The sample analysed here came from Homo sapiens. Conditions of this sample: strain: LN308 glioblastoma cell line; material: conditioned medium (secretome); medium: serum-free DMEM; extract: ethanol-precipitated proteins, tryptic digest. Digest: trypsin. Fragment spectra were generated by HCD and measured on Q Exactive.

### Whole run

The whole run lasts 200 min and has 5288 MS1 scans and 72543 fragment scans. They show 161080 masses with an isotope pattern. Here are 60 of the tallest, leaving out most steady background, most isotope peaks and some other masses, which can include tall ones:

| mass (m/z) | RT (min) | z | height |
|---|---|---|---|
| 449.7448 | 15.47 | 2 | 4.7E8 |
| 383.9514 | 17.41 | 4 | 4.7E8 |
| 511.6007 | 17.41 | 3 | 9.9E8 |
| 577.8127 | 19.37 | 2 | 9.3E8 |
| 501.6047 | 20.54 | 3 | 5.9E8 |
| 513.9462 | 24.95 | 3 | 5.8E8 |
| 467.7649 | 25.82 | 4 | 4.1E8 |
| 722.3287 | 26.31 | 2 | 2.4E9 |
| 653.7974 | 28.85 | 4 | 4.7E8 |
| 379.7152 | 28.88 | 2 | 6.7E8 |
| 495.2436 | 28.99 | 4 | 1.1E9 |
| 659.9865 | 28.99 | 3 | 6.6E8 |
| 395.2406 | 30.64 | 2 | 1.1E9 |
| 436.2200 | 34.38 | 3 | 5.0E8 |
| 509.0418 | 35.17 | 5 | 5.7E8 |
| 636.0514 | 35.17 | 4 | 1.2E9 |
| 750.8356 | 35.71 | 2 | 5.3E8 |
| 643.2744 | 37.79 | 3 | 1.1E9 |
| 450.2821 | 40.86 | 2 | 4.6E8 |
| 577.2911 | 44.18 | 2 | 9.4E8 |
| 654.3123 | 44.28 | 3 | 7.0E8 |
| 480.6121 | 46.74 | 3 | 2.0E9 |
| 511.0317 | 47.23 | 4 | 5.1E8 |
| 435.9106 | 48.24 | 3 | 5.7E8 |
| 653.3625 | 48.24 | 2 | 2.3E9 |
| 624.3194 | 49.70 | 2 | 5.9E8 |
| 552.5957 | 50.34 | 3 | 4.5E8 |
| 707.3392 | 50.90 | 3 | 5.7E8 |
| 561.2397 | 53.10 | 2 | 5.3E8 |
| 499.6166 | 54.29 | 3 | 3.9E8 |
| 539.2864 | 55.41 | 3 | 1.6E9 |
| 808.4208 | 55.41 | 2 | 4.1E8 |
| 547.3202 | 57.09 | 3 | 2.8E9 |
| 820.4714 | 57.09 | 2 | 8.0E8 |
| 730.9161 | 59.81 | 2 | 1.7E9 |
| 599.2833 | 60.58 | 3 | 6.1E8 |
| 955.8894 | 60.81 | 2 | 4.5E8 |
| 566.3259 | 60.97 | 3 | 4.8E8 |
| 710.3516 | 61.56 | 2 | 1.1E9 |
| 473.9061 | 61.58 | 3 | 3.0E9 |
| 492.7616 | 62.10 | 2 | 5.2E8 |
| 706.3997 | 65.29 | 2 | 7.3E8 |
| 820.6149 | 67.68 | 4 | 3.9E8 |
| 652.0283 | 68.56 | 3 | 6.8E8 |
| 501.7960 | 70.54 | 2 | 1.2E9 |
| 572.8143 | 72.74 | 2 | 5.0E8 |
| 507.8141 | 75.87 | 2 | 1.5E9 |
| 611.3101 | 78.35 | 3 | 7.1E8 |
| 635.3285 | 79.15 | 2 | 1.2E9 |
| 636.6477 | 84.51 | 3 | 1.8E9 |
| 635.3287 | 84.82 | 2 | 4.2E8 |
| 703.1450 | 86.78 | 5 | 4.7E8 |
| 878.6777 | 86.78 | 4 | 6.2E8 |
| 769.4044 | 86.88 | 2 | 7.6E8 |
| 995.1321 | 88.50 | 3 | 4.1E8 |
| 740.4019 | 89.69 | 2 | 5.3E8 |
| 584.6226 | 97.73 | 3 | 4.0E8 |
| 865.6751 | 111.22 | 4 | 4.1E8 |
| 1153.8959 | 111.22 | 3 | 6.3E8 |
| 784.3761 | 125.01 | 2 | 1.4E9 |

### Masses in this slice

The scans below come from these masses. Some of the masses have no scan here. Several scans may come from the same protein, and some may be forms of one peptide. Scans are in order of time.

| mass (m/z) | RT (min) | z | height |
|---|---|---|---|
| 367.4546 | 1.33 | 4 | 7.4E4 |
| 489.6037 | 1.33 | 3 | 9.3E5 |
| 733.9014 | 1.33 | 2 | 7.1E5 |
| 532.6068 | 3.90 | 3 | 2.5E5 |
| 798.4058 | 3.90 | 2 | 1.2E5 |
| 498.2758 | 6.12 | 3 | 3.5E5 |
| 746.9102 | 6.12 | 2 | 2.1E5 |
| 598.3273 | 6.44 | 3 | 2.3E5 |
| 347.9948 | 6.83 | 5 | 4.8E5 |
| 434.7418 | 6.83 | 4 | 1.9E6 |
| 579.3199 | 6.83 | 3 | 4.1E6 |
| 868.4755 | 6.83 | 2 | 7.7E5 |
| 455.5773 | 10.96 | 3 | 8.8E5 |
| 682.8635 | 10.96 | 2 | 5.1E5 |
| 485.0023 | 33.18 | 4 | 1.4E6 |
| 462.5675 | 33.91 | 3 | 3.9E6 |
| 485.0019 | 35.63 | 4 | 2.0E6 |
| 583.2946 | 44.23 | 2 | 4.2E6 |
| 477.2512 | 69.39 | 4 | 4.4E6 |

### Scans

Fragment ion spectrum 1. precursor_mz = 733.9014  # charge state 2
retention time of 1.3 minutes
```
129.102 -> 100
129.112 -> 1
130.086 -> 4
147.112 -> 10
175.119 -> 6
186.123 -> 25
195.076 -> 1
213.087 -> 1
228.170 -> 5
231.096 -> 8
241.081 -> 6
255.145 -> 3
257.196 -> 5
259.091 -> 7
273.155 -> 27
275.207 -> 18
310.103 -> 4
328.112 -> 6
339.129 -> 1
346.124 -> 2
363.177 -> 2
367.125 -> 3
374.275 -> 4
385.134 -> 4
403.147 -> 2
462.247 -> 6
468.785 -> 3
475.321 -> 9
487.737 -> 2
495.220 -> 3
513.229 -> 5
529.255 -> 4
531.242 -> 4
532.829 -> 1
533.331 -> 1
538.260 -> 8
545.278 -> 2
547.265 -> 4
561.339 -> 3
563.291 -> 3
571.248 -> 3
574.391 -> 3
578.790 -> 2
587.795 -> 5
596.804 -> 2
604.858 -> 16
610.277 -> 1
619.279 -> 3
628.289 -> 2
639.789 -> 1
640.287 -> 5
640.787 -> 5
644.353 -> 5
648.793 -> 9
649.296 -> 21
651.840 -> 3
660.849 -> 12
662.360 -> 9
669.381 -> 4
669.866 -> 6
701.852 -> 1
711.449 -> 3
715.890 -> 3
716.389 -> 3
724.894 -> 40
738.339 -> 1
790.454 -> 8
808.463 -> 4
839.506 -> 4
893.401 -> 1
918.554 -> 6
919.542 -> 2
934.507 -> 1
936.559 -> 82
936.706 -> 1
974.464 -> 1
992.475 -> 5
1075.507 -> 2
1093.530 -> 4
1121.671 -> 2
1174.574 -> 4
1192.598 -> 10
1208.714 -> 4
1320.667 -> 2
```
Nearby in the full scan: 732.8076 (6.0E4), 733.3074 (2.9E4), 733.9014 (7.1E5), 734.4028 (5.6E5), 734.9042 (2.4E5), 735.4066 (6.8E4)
Peptide candidates:
1. EESGKPGAHVTVKK (confident)
Source protein: Heterogeneous nuclear ribonucleoproteins A2/B1 (HNRNPA2B1, P22626)
Explained peaks: y1-H2O (129.102), y9 (936.559), parent-H2O^2+ (724.894), internal SGK (273.155), internal GK (186.123), y2 (275.207), y12^2+ (604.858), b13^2+ (660.849), b12 (1192.598), y1 (147.112), y4 (475.321), b11-H2O^2+ (538.260), a2 (231.096), b2 (259.091), b3-H2O (328.112), b2-H2O (241.081), internal PGAHV (462.247), y9-H2O (918.554), b5-H2O (513.229), b12-H2O^2+ (587.795), b10 (992.475), y2-H2O (257.196), internal VK (228.170), b11^2+ (547.265), b11 (1093.530), b12-H2O (1174.574), b5 (531.242), y3 (374.275), y1-NH3 (130.086), y13^2+ (669.381), y8 (839.506), b4-H2O (385.134), y12 (1208.714), internal PGAHVT (563.291), y11^2+ (561.339), y9^2+ (468.785), y6 (711.449), b13-H2O^2+ (651.840), y5 (574.391), internal SGK-H2O (255.145), b11-H2O (1075.507), y11 (1121.671), b3 (346.124), internal PGAH (363.177), b12^2+ (596.804), b10-H2O^2+ (487.737), y9-NH3 (919.542), b4 (403.147), b6 (628.289), b13 (1320.667), b10-H2O (974.464), y10^2+ iso1 (533.331), b8-H2O (738.339), b9 (893.401), b6-H2O (610.277), y10^2+ (532.829)

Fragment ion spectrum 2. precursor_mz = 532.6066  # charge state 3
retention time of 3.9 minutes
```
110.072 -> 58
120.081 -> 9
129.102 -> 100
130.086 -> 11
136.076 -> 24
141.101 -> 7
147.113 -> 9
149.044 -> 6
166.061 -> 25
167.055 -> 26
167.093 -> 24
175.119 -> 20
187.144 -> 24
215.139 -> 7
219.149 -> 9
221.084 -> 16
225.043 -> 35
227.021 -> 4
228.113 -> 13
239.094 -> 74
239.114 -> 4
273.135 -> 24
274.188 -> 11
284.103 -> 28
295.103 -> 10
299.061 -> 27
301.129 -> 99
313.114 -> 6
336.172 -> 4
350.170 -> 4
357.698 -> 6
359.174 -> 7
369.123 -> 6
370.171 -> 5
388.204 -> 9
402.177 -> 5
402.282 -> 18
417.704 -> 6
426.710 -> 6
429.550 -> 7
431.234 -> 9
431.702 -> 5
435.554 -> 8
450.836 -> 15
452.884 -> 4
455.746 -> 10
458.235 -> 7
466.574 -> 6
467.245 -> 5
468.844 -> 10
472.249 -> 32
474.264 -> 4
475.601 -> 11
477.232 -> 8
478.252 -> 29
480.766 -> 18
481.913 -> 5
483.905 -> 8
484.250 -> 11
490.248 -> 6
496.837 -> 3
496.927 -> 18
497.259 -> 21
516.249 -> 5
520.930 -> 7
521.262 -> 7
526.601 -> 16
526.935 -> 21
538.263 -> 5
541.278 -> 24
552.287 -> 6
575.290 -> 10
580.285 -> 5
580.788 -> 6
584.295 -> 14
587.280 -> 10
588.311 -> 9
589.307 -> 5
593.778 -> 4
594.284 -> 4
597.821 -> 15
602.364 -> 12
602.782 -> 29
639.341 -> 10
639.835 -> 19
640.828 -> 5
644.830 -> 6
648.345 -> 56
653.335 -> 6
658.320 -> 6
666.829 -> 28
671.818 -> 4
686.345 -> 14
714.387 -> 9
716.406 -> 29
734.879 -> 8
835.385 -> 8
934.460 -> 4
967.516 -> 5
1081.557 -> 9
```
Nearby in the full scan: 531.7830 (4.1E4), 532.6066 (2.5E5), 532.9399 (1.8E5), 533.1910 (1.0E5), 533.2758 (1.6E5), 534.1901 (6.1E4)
Peptide candidates:
1. YHTINGH[Carbamidomethyl]NAEVRK (probable)
Source protein: Heterogeneous nuclear ribonucleoproteins A2/B1 (HNRNPA2B1, P22626)
Explained peaks: y1-H2O (129.102), b2 (301.129), Imm-H (110.072), y11^2+ (648.345), y6 (716.406), y12^3+ (478.252), a2 (273.135), Imm-Y (136.076), y9^2+ (541.278), parent-NH3^3+ (526.935), y11-NH3^2+ (639.835), y3 (402.282), parent-H2O^3+ (526.601), y10^2+ (597.821), y5 (602.364), y1-NH3 (130.086), y7^2+ (455.746), y11-H2O^2+ (639.341), y1 (147.113), y9 (1081.557), b3 (402.177), y10-NH3^2+ (589.307), b7-H2O^2+ (431.702), y8 (967.516)

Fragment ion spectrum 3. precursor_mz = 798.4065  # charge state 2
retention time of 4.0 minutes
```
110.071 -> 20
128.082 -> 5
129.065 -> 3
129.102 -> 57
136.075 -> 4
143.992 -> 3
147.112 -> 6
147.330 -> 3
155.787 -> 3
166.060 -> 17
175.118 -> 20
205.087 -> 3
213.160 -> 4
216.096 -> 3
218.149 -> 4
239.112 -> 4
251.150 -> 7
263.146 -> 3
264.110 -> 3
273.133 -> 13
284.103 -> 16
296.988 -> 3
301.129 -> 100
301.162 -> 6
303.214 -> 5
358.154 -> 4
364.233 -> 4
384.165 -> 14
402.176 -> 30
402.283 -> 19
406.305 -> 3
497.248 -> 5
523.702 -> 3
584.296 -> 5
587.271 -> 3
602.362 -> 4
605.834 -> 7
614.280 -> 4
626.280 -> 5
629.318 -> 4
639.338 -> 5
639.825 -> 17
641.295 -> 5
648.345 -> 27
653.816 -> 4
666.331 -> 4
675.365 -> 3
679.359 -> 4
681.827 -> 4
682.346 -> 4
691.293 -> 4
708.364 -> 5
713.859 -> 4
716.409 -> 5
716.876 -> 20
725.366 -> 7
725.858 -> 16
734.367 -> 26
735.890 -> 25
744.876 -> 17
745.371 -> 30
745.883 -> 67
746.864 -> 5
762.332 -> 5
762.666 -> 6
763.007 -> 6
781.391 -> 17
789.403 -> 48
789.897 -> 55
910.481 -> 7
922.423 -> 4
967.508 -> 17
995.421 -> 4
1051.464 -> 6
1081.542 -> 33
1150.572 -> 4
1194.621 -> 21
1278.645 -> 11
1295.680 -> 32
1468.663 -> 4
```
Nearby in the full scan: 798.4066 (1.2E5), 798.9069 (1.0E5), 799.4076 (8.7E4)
The same neutral mass as scan 2, in a different charge state and at about the same time. Recurring here: that scan's b3, y1, y3, y5, y6, y8, y9 and y11^2+.
Peptide candidates:
1. YHTINGH[Carbamidomethyl]NAEVRK (probable)
Source protein: Heterogeneous nuclear ribonucleoproteins A2/B1 (HNRNPA2B1, P22626)
Explained peaks: b2 (301.129), y1-H2O (129.102), parent-NH3^2+ (789.897), parent-H2O^2+ (789.403), y9 (1081.542), y11 (1295.680), b3 (402.176), y11^2+ (648.345), y10 (1194.621), y12^2+ (716.876), Imm-H (110.071), y3 (402.283), y11-NH3^2+ (639.825), y8 (967.508), b3-H2O (384.165), a2 (273.133), y11-NH3 (1278.645), y7 (910.481), b12^2+ (725.366), y1 (147.112), y2 (303.214), y6 (716.409), b4-H2O (497.248), y11-H2O^2+ (639.338), y12-NH3^2+ (708.364), Imm-Y (136.075), y5 (602.362), internal HT (239.112)

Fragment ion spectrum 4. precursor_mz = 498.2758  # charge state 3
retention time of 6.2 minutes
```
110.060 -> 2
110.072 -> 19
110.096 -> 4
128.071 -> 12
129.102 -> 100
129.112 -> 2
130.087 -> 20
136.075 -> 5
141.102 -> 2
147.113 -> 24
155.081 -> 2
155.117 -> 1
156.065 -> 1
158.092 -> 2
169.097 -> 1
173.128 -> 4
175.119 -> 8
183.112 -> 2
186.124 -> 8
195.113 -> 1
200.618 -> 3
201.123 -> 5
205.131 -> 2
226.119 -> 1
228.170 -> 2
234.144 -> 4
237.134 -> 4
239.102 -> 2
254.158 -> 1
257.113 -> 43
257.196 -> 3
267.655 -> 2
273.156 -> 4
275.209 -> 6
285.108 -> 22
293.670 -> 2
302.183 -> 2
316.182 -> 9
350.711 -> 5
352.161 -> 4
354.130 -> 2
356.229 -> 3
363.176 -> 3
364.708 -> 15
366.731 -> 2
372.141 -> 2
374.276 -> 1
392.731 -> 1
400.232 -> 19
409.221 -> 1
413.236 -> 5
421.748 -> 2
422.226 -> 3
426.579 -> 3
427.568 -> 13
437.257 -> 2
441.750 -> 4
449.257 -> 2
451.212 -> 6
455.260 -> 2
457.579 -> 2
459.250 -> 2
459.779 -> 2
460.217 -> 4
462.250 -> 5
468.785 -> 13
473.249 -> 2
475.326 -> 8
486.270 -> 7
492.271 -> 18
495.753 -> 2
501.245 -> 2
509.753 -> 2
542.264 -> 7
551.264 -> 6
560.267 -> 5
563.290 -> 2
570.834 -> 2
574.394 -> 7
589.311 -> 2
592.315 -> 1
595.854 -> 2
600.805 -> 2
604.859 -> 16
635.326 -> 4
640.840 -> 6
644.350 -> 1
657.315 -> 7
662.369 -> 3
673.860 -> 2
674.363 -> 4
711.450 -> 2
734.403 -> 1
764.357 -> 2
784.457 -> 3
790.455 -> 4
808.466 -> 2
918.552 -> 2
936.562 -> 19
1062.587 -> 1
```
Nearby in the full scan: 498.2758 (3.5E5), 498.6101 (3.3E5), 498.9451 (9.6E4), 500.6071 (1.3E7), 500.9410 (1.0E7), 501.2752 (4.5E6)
Compared with scan 1, the neutral mass is about 26.02 Da heavier. Shared peaks include scan 1's y2, y3, y4, y5, y6, y9, y9^2+ and y12^2+. Shifted by that mass, divided by the ion's charge: that scan's b2 to 285.108, b3 to 372.141, b13^2+ to 673.860.
Peptide candidates:
1. [Delta:H(2)C(2)]-EESGKPGAHVTVKK (probable)
Source protein: Heterogeneous nuclear ribonucleoproteins A2/B1 (HNRNPA2B1, P22626)
Explained peaks: y1-H2O (129.102), a2 (257.113), y1 (147.113), b2 (285.108), y1-NH3 (130.087), Imm-H (110.072), y9 (936.562), parent-H2O^3+ (492.271), y12^2+ (604.859), y9^2+ (468.785), a1 (128.071), y4 (475.326), internal GK (186.124), y5 (574.394), b9-H2O^2+ (451.212), b11-H2O^2+ (551.264), y2 (275.209), internal VT (201.123), internal PGAHV (462.250), internal SGK (273.156), b9^2+ (460.217), internal VT-CO (173.128), internal HV (237.134), y6^2+ (356.229), y2-H2O (257.196), internal PGAH (363.176), internal PGAHVT (563.290), b3 (372.141), y6 (711.450), b10^2+ (509.753), b13^2+ (673.860), b12-H2O^2+ (600.805), internal VK (228.170), y9-H2O (918.552), internal PG (155.081), y9-H2O^2+ (459.779), b8-H2O (764.357), y12-H2O^2+ (595.854), internal VT-H2O (183.112), b3-H2O (354.130), internal AHVT (409.221), b1 (156.065), internal PGA (226.119), y3 (374.276)

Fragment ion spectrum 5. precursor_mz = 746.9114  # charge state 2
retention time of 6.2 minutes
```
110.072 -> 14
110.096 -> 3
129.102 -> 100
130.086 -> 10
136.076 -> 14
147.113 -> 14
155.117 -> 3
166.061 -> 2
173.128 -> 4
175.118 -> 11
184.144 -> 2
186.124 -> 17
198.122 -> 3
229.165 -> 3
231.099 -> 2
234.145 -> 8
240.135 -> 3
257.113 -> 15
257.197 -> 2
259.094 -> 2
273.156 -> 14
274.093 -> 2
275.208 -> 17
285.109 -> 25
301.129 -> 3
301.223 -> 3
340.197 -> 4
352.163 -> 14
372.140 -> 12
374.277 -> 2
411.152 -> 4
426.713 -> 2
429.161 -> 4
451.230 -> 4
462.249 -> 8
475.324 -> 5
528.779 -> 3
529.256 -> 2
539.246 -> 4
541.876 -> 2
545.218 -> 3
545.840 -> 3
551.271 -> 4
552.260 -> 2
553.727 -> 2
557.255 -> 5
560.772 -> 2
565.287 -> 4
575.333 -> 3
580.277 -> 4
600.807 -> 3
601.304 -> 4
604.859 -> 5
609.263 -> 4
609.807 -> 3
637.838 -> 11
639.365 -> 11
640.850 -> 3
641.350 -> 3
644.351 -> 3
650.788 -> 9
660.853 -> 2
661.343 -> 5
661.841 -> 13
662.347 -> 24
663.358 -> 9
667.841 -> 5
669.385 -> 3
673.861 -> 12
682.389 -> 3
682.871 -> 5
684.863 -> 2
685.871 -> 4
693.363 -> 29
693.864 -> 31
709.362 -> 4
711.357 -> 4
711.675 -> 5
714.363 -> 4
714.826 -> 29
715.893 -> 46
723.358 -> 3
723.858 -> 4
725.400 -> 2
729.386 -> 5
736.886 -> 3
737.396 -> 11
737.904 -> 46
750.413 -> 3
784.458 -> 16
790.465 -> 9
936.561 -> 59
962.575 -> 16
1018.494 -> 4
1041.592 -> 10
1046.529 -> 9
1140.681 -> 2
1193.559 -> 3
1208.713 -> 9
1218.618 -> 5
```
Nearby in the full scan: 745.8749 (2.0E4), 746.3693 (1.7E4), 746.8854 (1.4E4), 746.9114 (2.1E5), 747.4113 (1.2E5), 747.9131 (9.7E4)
Same neutral mass as scan 4, at another charge and at about the same time. Recurring here: scan 4's b3, b13^2+, y1, y2, y3, y4, y9 and y12^2+.
Peptide candidates:
1. [Delta:H(2)C(2)]-EESGKPGAHVTVKK (likely)
Source protein: Heterogeneous nuclear ribonucleoproteins A2/B1 (HNRNPA2B1, P22626), if the peptide is right
Explained peaks: y1-H2O (129.102), y9 (936.561), parent-H2O^2+ (737.904), b2 (285.109), y2 (275.208), a2 (257.113), y1 (147.113), internal SGK (273.156), Imm-H (110.072), b13^2+ (673.861), b3 (372.140), y1-NH3 (130.086), y12 (1208.713), internal PGAHV (462.249), b12 (1218.618), y12^2+ (604.859), y4 (475.324), b5 (557.255), internal GKPG (340.197), b12-NH3^2+ (601.304), b4-H2O (411.152), b11-H2O^2+ (551.271), b4 (429.161), b10 (1018.494), b5-H2O (539.246), b12^2+ (609.807), y13^2+ (669.385), b12-H2O^2+ (600.807), y2-H2O (257.197), y3 (374.277)

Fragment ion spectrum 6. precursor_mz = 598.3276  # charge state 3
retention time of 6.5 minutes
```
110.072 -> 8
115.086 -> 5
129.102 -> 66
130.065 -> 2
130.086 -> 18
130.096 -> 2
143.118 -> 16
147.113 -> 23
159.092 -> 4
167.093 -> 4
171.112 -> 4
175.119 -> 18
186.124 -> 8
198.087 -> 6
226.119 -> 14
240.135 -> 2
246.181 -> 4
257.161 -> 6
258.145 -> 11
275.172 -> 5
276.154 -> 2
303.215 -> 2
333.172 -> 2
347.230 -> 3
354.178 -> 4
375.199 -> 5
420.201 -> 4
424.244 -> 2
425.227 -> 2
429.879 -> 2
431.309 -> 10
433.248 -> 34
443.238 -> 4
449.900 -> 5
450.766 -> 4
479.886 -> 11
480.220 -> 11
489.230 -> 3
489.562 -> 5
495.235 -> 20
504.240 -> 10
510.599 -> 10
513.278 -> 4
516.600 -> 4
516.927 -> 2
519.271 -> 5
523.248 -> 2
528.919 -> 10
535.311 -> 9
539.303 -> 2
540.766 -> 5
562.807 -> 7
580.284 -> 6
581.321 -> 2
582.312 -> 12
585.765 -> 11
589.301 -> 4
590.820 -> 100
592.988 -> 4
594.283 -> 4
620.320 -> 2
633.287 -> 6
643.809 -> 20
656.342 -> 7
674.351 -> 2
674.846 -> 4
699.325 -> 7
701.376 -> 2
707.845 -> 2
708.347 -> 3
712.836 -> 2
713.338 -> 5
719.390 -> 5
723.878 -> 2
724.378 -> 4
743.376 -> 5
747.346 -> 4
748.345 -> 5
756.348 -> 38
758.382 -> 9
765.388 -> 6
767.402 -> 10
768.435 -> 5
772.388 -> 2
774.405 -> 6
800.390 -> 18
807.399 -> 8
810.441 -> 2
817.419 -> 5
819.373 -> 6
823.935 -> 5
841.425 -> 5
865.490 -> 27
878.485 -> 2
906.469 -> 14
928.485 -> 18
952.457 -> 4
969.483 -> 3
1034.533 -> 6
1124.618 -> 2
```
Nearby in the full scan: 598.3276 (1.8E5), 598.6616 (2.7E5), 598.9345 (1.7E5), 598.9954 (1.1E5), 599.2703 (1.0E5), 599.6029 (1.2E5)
Peptide candidates:
1. AVAREESGKPGAH[Carbamidomethyl]VTVK (likely)
Source protein: Heterogeneous nuclear ribonucleoproteins A2/B1 (HNRNPA2B1, P22626), if the peptide is right
Explained peaks: y1-H2O (129.102), y8^2+ (433.248), y8 (865.490), y1 (147.113), b9 (928.485), y1-NH3 (130.086), b8 (800.390), a2 (143.118), internal PGA (226.119), y14-H2O^2+ (767.402), Imm-H (110.072), b6 (656.342), b15-H2O^2+ (765.388), b15^2+ (774.405), b7 (743.376), internal PGAH[Carbamidomethyl]V (519.271), y7 (768.435), b16^2+ (823.935), y2 (246.181), b2 (171.112), b10^2+ (513.278), internal PGAH[Carbamidomethyl] (420.201), b14^2+ iso1 (724.378), y3 (347.230), b14^2+ (723.878), b13^2+ (674.351), internal PGAH[Carbamidomethyl]VT (620.320), y8-H2O^2+ (424.244)

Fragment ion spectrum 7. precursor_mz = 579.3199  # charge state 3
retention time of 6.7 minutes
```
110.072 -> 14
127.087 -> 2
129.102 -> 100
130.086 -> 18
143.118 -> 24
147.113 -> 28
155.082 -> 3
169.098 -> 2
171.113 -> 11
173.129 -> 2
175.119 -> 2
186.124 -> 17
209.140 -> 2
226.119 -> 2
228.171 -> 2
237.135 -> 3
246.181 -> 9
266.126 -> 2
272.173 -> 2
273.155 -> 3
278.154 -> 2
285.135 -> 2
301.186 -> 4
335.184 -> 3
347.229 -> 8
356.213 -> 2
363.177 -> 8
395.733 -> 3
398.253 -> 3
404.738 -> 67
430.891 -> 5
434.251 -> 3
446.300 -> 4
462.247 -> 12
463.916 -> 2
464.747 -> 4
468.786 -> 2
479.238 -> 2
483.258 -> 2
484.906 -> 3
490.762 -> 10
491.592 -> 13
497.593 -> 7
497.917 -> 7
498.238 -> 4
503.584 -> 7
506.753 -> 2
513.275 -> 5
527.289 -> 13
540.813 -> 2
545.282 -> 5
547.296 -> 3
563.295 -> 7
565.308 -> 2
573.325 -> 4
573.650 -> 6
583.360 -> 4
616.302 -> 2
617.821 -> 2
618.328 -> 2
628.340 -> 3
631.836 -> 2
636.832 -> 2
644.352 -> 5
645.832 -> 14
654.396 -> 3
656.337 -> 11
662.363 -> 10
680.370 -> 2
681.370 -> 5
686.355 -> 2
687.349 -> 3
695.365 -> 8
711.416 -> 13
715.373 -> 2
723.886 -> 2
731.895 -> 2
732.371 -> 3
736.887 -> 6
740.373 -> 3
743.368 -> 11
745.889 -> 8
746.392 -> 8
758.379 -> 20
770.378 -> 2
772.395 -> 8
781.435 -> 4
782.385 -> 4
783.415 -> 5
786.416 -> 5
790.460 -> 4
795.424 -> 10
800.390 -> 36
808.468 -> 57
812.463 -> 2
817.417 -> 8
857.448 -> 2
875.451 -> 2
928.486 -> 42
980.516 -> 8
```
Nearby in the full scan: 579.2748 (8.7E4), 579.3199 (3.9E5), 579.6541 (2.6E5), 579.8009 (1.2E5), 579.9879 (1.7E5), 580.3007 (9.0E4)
Peptide candidates:
1. AVAREESGKPGAHVTVK (confident)
Source protein: Heterogeneous nuclear ribonucleoproteins A2/B1 (HNRNPA2B1, P22626)
Explained peaks: y1-H2O (129.102), y8^2+ (404.738), y8 (808.468), b9 (928.486), b8 (800.390), y1 (147.113), a2 (143.118), y1-NH3 (130.086), internal GK (186.124), b13^2+ (645.832), Imm-H (110.072), y7 (711.416), b5 (527.289), internal PGAHV (462.247), b7 (743.368), b6 (656.337), b2 (171.113), b16^2+ (795.424), y2 (246.181), y3 (347.229), b15^2+ iso1 (746.392), b15^2+ (745.889), internal PGAH (363.177), a8 (772.395), b14^2+ (695.365), internal PGAHVT (563.295), b15-H2O^2+ (736.887), parent-NH3^3+ (573.650), b10^2+ (513.275), b16-H2O^2+ (786.416), y5 (583.360), y8-H2O (790.460), y4 (446.300), b8-H2O (782.385), b9^2+ (464.747), internal HV (237.135), internal PG (155.082), internal SGK (273.155), y8-H2O^2+ (395.733), a6 (628.340), y6 (654.396), b4 (398.253), y2-H2O (228.171), a7 (715.373), y7^2+ (356.213), internal PGA (226.119), y11^2+ (540.813), b13-H2O^2+ (636.832), b14-H2O^2+ (686.355), internal HV-CO (209.140), y9^2+ (468.786), internal GAH (266.126), internal PG-CO (127.087)

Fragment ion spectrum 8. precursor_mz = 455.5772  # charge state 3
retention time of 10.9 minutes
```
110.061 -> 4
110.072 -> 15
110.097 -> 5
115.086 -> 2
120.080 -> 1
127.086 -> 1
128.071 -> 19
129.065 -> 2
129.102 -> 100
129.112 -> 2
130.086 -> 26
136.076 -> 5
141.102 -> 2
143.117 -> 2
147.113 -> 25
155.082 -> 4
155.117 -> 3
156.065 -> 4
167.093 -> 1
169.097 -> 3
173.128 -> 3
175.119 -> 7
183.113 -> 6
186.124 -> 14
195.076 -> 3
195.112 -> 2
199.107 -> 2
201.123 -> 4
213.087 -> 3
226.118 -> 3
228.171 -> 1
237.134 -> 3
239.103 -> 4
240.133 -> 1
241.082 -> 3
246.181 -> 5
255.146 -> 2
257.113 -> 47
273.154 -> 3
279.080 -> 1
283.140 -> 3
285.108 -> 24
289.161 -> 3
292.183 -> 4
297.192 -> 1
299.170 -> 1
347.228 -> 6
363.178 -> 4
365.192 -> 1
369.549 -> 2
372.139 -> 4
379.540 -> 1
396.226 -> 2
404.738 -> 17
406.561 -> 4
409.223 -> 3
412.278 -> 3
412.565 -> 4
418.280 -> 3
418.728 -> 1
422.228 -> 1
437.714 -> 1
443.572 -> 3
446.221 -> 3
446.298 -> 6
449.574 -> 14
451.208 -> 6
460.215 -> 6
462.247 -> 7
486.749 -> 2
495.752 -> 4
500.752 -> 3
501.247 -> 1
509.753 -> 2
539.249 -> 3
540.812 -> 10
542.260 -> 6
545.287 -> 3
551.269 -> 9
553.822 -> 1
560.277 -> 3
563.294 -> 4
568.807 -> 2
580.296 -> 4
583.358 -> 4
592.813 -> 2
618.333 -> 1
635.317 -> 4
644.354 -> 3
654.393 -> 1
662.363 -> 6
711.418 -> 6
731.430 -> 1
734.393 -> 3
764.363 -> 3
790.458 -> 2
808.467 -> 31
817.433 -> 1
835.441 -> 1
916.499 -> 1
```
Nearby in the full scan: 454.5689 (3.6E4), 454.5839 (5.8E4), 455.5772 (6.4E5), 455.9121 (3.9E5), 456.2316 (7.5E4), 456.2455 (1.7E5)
Relative to scan 4, the neutral mass is about 128.10 Da lighter. The peaks in common include scan 4's b1, b2, b3, b9^2+, b10^2+ and y1. Shifted by that mass, divided by the ion's charge: that scan's y3 to 246.181 (y2 here), y4 to 347.228 (y3 here), y5 to 446.298 (y4 here), y6 to 583.358 (y5 here), y6^2+ to 292.183 (y5^2+ here).
Peptide candidates:
1. [Delta:H(2)C(2)]-EESGKPGAHVTVK (probable)
Source protein: Heterogeneous nuclear ribonucleoproteins A2/B1 (HNRNPA2B1, P22626)
Explained peaks: y1-H2O (129.102), a2 (257.113), y8 (808.467), y1-NH3 (130.086), y1 (147.113), b2 (285.108), a1 (128.071), y8^2+ (404.738), Imm-H (110.072), internal GK (186.124), parent-H2O^3+ (449.574), y11^2+ (540.812), b11-H2O^2+ (551.269), internal PGAHV (462.247), b9-H2O^2+ (451.208), y4 (446.298), internal VT-H2O (183.113), y7 (711.418), b9^2+ (460.215), y3 (347.228), y2 (246.181), internal PGAHVT (563.294), internal VT (201.123), y5^2+ (292.183), b3 (372.139), internal PGAH (363.178), internal PG (155.082), b1 (156.065), y5 (583.358), internal SGK (273.154), b5-H2O (539.249), internal VT-CO (173.128), b8-H2O (764.363), internal PGA (226.118), b10-H2O^2+ (500.752), internal AHVT (409.223), b11^2+ (560.277), internal HV (237.134), b10^2+ (509.753), y8-H2O (790.458), internal SGK-H2O (255.146), internal GA (129.065), y8-NH3^2+ (396.226), y6 (654.393), internal PG-CO (127.086), internal GAHV (365.192), y2-H2O (228.171)

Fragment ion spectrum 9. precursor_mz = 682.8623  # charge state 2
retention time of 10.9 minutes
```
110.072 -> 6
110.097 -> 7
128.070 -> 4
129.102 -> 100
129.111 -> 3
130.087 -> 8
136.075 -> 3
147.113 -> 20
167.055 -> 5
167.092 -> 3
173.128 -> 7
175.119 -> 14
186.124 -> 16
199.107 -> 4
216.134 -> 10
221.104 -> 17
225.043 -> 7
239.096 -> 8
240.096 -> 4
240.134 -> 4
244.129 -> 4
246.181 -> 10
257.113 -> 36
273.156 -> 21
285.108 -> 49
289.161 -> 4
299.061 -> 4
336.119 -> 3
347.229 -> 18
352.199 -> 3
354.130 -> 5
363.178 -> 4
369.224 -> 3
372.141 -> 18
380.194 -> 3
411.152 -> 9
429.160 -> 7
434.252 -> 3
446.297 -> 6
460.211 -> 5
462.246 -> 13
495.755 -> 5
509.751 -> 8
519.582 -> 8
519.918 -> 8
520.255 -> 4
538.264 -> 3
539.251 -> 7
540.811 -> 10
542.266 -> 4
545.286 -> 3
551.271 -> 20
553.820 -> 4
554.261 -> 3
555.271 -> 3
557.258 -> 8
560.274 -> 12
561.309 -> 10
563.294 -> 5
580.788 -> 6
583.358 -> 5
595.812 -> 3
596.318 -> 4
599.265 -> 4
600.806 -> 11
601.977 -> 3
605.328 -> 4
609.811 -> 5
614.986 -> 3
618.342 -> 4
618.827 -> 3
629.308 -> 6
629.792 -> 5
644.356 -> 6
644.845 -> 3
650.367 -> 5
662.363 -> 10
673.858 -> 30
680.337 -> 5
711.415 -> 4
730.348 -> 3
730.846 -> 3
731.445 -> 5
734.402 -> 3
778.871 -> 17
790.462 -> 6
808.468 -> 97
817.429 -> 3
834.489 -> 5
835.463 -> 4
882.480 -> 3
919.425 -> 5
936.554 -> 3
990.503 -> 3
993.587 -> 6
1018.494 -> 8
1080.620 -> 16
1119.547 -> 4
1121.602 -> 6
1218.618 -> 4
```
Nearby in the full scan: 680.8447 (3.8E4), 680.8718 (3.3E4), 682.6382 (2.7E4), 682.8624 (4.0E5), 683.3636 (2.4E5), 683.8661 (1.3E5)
The same neutral mass as scan 8, in a different charge state and at about the same time. Recurring here: scan 8's y1, y2, y3, y4, y5, y7, y8 and y11^2+.
Peptide candidates:
1. [Delta:H(2)C(2)]-EESGKPGAHVTVK (likely)
Source protein: Heterogeneous nuclear ribonucleoproteins A2/B1 (HNRNPA2B1, P22626), if the peptide is right
Explained peaks: y1-H2O (129.102), y8 (808.468), b2 (285.108), a2 (257.113), parent-H2O^2+ (673.858), internal SGK (273.156), b11-H2O^2+ (551.271), y1 (147.113), b3 (372.141), y3 (347.229), internal GK (186.124), y11 (1080.620), internal PGAHV (462.246), b11^2+ (560.274), b12-H2O^2+ (600.806), y11^2+ (540.811), y2 (246.181), b4-H2O (411.152), y1-NH3 (130.087), b5 (557.258), b10 (1018.494), b10^2+ (509.751), b4 (429.160), b5-H2O (539.251), y10 (993.587), Imm-H (110.072), y8-H2O (790.462), y4 (446.297), y5 (583.358), b3-H2O (354.130), b9 (919.425), internal PGAHVT (563.294), b12^2+ (609.811), a1 (128.070), internal PGAH (363.178), y7 (711.415), b11 (1119.547), y12^2+ (605.328), b12 (1218.618), y9 (936.554), a10 (990.503)

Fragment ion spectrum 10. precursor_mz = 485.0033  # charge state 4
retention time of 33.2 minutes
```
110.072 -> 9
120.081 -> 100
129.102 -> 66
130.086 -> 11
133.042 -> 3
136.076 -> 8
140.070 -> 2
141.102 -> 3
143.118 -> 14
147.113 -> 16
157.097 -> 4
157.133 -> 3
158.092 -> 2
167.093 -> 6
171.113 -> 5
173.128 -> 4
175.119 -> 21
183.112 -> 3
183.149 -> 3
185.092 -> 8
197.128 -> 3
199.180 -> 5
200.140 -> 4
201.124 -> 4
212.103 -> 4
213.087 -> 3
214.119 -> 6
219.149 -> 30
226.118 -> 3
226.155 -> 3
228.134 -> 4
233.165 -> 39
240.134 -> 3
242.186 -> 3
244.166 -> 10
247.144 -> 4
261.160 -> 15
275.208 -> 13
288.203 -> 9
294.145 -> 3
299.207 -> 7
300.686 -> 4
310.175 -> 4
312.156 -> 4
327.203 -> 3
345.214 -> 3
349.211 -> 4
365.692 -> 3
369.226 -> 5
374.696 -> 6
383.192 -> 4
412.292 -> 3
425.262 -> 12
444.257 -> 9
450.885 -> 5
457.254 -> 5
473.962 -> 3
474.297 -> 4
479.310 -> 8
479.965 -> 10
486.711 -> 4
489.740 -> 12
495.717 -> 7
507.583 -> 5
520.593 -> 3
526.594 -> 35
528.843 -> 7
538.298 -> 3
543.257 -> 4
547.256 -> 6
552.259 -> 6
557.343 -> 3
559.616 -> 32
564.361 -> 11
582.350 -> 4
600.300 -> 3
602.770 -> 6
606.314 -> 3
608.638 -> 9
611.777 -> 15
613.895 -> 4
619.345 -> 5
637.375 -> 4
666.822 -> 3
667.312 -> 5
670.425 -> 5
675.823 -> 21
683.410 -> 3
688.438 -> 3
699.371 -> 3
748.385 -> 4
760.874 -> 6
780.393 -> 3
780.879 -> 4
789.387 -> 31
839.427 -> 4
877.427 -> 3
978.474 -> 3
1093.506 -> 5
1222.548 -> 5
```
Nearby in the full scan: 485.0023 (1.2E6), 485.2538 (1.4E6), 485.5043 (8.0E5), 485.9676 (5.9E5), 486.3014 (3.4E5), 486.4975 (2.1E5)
Peptide candidates:
1. IFVGGIKEDTEEH[Carbamidomethyl]HLR (possible)
2. LFVGGIKEDTEEH[Carbamidomethyl]HLR (possible)
Leucine and isoleucine cannot be told apart here.
Source protein: Heterogeneous nuclear ribonucleoproteins A2/B1 (HNRNPA2B1, P22626) (or a close relative)
Explained peaks (best match): Imm-F (120.081), internal VG-CO (129.102), a2 (233.165), y13^3+ (526.594), y14^3+ (559.616), y13^2+ (789.387), internal FV-CO (219.149), y1 (175.119), y10^2+ (675.823), y9^2+ (611.777), b2 (261.160), internal GI-CO (143.118), y7^2+ (489.740), y3 (425.262), Imm-H (110.072), y2 (288.203), y15^3+ (608.638), internal GIK (299.207), y5^2+ (374.696), y8^2+ (547.256), internal VGG (214.119), y9-H2O^2+ (602.770), y12^2+ (760.874), y9 (1222.548), y4 (619.345), y8 (1093.506), y10-NH3^2+ (667.312), y10^3+ (450.885), y12^3+ (507.583), internal GI (171.113), internal FV (247.144), y4^2+ (310.175), internal VG (157.097), y5 (748.385), y13-NH3^2+ (780.879), internal GGI (228.134), y7 (978.474), internal VGGI (327.203), y5-H2O^2+ (365.692), internal IK (242.186), y10-H2O^2+ (666.822), y6 (877.427), y1-NH3 (158.092)

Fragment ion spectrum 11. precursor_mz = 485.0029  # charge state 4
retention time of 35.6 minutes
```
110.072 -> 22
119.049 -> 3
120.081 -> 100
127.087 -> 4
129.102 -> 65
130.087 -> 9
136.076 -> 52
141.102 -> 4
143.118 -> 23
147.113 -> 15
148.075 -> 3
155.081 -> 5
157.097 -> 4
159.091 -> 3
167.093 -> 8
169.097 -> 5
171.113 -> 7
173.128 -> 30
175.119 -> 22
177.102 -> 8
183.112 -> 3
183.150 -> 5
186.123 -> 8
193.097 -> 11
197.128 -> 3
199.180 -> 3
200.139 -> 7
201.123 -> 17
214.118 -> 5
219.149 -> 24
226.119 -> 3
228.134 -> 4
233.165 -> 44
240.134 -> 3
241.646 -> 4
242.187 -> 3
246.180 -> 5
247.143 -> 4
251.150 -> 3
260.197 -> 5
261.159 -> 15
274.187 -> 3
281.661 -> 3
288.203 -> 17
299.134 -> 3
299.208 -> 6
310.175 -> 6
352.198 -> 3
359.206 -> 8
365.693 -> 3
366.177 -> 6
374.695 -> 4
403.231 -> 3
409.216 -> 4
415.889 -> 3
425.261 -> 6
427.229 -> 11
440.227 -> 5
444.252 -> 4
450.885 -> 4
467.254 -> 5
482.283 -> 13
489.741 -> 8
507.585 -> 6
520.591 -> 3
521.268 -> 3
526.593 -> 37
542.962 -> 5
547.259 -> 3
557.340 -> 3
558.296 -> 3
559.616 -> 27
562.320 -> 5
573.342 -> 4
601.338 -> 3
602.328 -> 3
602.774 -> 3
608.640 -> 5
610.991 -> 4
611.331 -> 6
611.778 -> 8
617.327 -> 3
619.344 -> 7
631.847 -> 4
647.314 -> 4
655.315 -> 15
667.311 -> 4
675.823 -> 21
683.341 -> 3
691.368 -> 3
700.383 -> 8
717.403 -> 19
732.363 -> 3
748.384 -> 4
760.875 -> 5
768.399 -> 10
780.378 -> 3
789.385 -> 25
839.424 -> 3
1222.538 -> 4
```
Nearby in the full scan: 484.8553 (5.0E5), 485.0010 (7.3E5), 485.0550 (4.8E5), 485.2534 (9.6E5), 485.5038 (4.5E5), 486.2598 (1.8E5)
Peptide candidates:
1. IFVGGIKEDTEEHH[Carbamidomethyl]LR (possible)
2. LFVGGIKEDTEEHH[Carbamidomethyl]LR (possible)
3. IFVGGIKEDTEEH[Carbamidomethyl]HLR (unlikely)
Source protein: Heterogeneous nuclear ribonucleoproteins A2/B1 (HNRNPA2B1, P22626) (or a close relative)
Explained peaks (best match): Imm-F (120.081), internal VG-CO (129.102), a2 (233.165), y13^3+ (526.593), y14^3+ (559.616), y13^2+ (789.385), internal FV-CO (219.149), internal GI-CO (143.118), y1 (175.119), Imm-H (110.072), y10^2+ (675.823), y2 (288.203), b2 (261.159), y3 (482.283), y9^2+ (611.778), y7^2+ (489.741), y4 (619.344), internal GI (171.113), y4^2+ (310.175), internal GIK (299.208), y12^3+ (507.585), internal VGG (214.118), y12^2+ (760.875), y15^3+ (608.640), internal VG (157.097), y10^3+ (450.885), y10-NH3^2+ (667.311), y5^2+ (374.695), y3^2+ (241.646), internal FV (247.143), y5 (748.384), internal GGI (228.134), y9 (1222.538), y8^2+ (547.259), y13-H2O^2+ (780.378), y11^2+ (732.363), y9-H2O^2+ (602.774), y5-H2O^2+ (365.693), internal IK (242.187)

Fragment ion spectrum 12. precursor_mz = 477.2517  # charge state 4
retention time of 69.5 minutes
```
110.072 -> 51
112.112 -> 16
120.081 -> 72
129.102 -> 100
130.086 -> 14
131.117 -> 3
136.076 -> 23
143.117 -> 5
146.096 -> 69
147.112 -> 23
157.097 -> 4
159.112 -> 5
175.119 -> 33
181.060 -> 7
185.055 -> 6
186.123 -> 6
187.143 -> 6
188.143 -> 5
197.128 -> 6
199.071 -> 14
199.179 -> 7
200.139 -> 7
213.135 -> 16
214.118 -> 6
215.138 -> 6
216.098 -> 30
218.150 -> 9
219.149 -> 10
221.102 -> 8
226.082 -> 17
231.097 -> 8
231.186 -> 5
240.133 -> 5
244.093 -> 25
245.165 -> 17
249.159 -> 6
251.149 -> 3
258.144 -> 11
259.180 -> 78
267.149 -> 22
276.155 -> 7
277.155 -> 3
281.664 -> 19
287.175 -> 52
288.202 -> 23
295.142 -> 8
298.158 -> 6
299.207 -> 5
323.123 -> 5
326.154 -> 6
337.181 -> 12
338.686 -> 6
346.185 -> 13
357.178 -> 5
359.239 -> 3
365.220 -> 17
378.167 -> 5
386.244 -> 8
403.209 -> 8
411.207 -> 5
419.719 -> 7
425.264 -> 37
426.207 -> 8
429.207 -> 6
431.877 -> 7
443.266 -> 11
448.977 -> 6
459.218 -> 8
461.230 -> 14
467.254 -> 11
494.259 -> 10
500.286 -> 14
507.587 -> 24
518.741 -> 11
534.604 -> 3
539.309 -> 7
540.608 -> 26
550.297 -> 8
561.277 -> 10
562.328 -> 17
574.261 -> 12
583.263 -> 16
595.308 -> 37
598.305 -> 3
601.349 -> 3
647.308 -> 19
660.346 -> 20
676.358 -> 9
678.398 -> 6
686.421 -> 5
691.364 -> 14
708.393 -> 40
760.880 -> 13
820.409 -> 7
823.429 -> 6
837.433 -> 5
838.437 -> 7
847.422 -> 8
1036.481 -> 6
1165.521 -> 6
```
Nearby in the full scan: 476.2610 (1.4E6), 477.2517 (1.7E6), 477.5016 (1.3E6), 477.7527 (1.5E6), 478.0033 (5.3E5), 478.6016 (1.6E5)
Peptide candidates:
1. [Delta:H(2)C(2)]-IFVGGIKEDTEEHHLR (possible)
2. [Delta:H(2)C(2)]-LFVGGIKEDTEEHHLR (possible)
Leucine and isoleucine cannot be told apart here.
Source protein: Heterogeneous nuclear ribonucleoproteins A2/B1 (HNRNPA2B1, P22626) (or a close relative)
Explained peaks (best match): internal VG-CO (129.102), a2 (259.180), Imm-F (120.081), b2 (287.175), Imm-H (110.072), y3 (425.264), y1 (175.119), y14^3+ (540.608), y13^3+ (507.587), y2 (288.202), y4^2+ (281.664), y10^2+ (647.308), a1 (112.112), y3^2+ (213.135), y9^2+ (583.263), y7^2+ (461.230), y5 (691.364), b5 (500.286), y5^2+ (346.185), y13^2+ (760.880), y5-H2O^2+ (337.181), y9-H2O^2+ (574.261), internal KE (258.144), b4 (443.266), y8^2+ (518.741), b3 (386.244), internal TE (231.097), y10^3+ (431.877), y6 (820.409), internal VGG (214.118), y9 (1165.521), y8 (1036.481), internal GIK (299.207), internal KE-H2O (240.133), internal VG (157.097), internal HL (251.149)

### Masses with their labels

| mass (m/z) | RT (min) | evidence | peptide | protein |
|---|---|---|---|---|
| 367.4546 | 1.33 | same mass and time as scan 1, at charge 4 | EESGKPGAHVTVKK | HNRNPA2B1 |
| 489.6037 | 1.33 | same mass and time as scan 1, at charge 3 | EESGKPGAHVTVKK | HNRNPA2B1 |
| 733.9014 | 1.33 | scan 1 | EESGKPGAHVTVKK | HNRNPA2B1 |
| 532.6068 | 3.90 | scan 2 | YHTINGH[Carbamidomethyl]NAEVRK | HNRNPA2B1 |
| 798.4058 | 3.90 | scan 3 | YHTINGH[Carbamidomethyl]NAEVRK | HNRNPA2B1 |
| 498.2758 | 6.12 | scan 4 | [Delta:H(2)C(2)]-EESGKPGAHVTVKK | HNRNPA2B1 |
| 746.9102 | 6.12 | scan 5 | [Delta:H(2)C(2)]-EESGKPGAHVTVKK (uncertain) | HNRNPA2B1, if the peptide is right |
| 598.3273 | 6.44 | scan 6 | AVAREESGKPGAH[Carbamidomethyl]VTVK (uncertain) | HNRNPA2B1, if the peptide is right |
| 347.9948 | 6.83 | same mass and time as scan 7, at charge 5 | AVAREESGKPGAHVTVK | HNRNPA2B1 |
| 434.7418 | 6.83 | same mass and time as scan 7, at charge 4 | AVAREESGKPGAHVTVK | HNRNPA2B1 |
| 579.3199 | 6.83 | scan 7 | AVAREESGKPGAHVTVK | HNRNPA2B1 |
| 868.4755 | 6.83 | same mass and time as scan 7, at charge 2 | AVAREESGKPGAHVTVK | HNRNPA2B1 |
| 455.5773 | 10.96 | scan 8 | [Delta:H(2)C(2)]-EESGKPGAHVTVK | HNRNPA2B1 |
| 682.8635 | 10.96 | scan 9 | [Delta:H(2)C(2)]-EESGKPGAHVTVK (uncertain) | HNRNPA2B1, if the peptide is right |
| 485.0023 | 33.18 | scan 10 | IFVGGIKEDTEEH[Carbamidomethyl]HLR (I or L uncertain) | HNRNPA2B1 (or a close relative) |
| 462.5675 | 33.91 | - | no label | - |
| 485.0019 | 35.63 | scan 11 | IFVGGIKEDTEEHH[Carbamidomethyl]LR (site uncertain) | HNRNPA2B1 (or a close relative) |
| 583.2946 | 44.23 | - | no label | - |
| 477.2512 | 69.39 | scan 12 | [Delta:H(2)C(2)]-IFVGGIKEDTEEHHLR (I or L uncertain) | HNRNPA2B1 (or a close relative) |

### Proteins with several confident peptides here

- Scans 1, 2, 3, 4, 7, 8, 10, 11 and 12: 5 peptides of Heterogeneous nuclear ribonucleoproteins A2/B1 (HNRNPA2B1, P22626). These scans cover residues 96-129 and 174-186 of its 353 residues. 1 of the peptides could also come from a close relative. Scans 5, 6 and 9 may belong here too.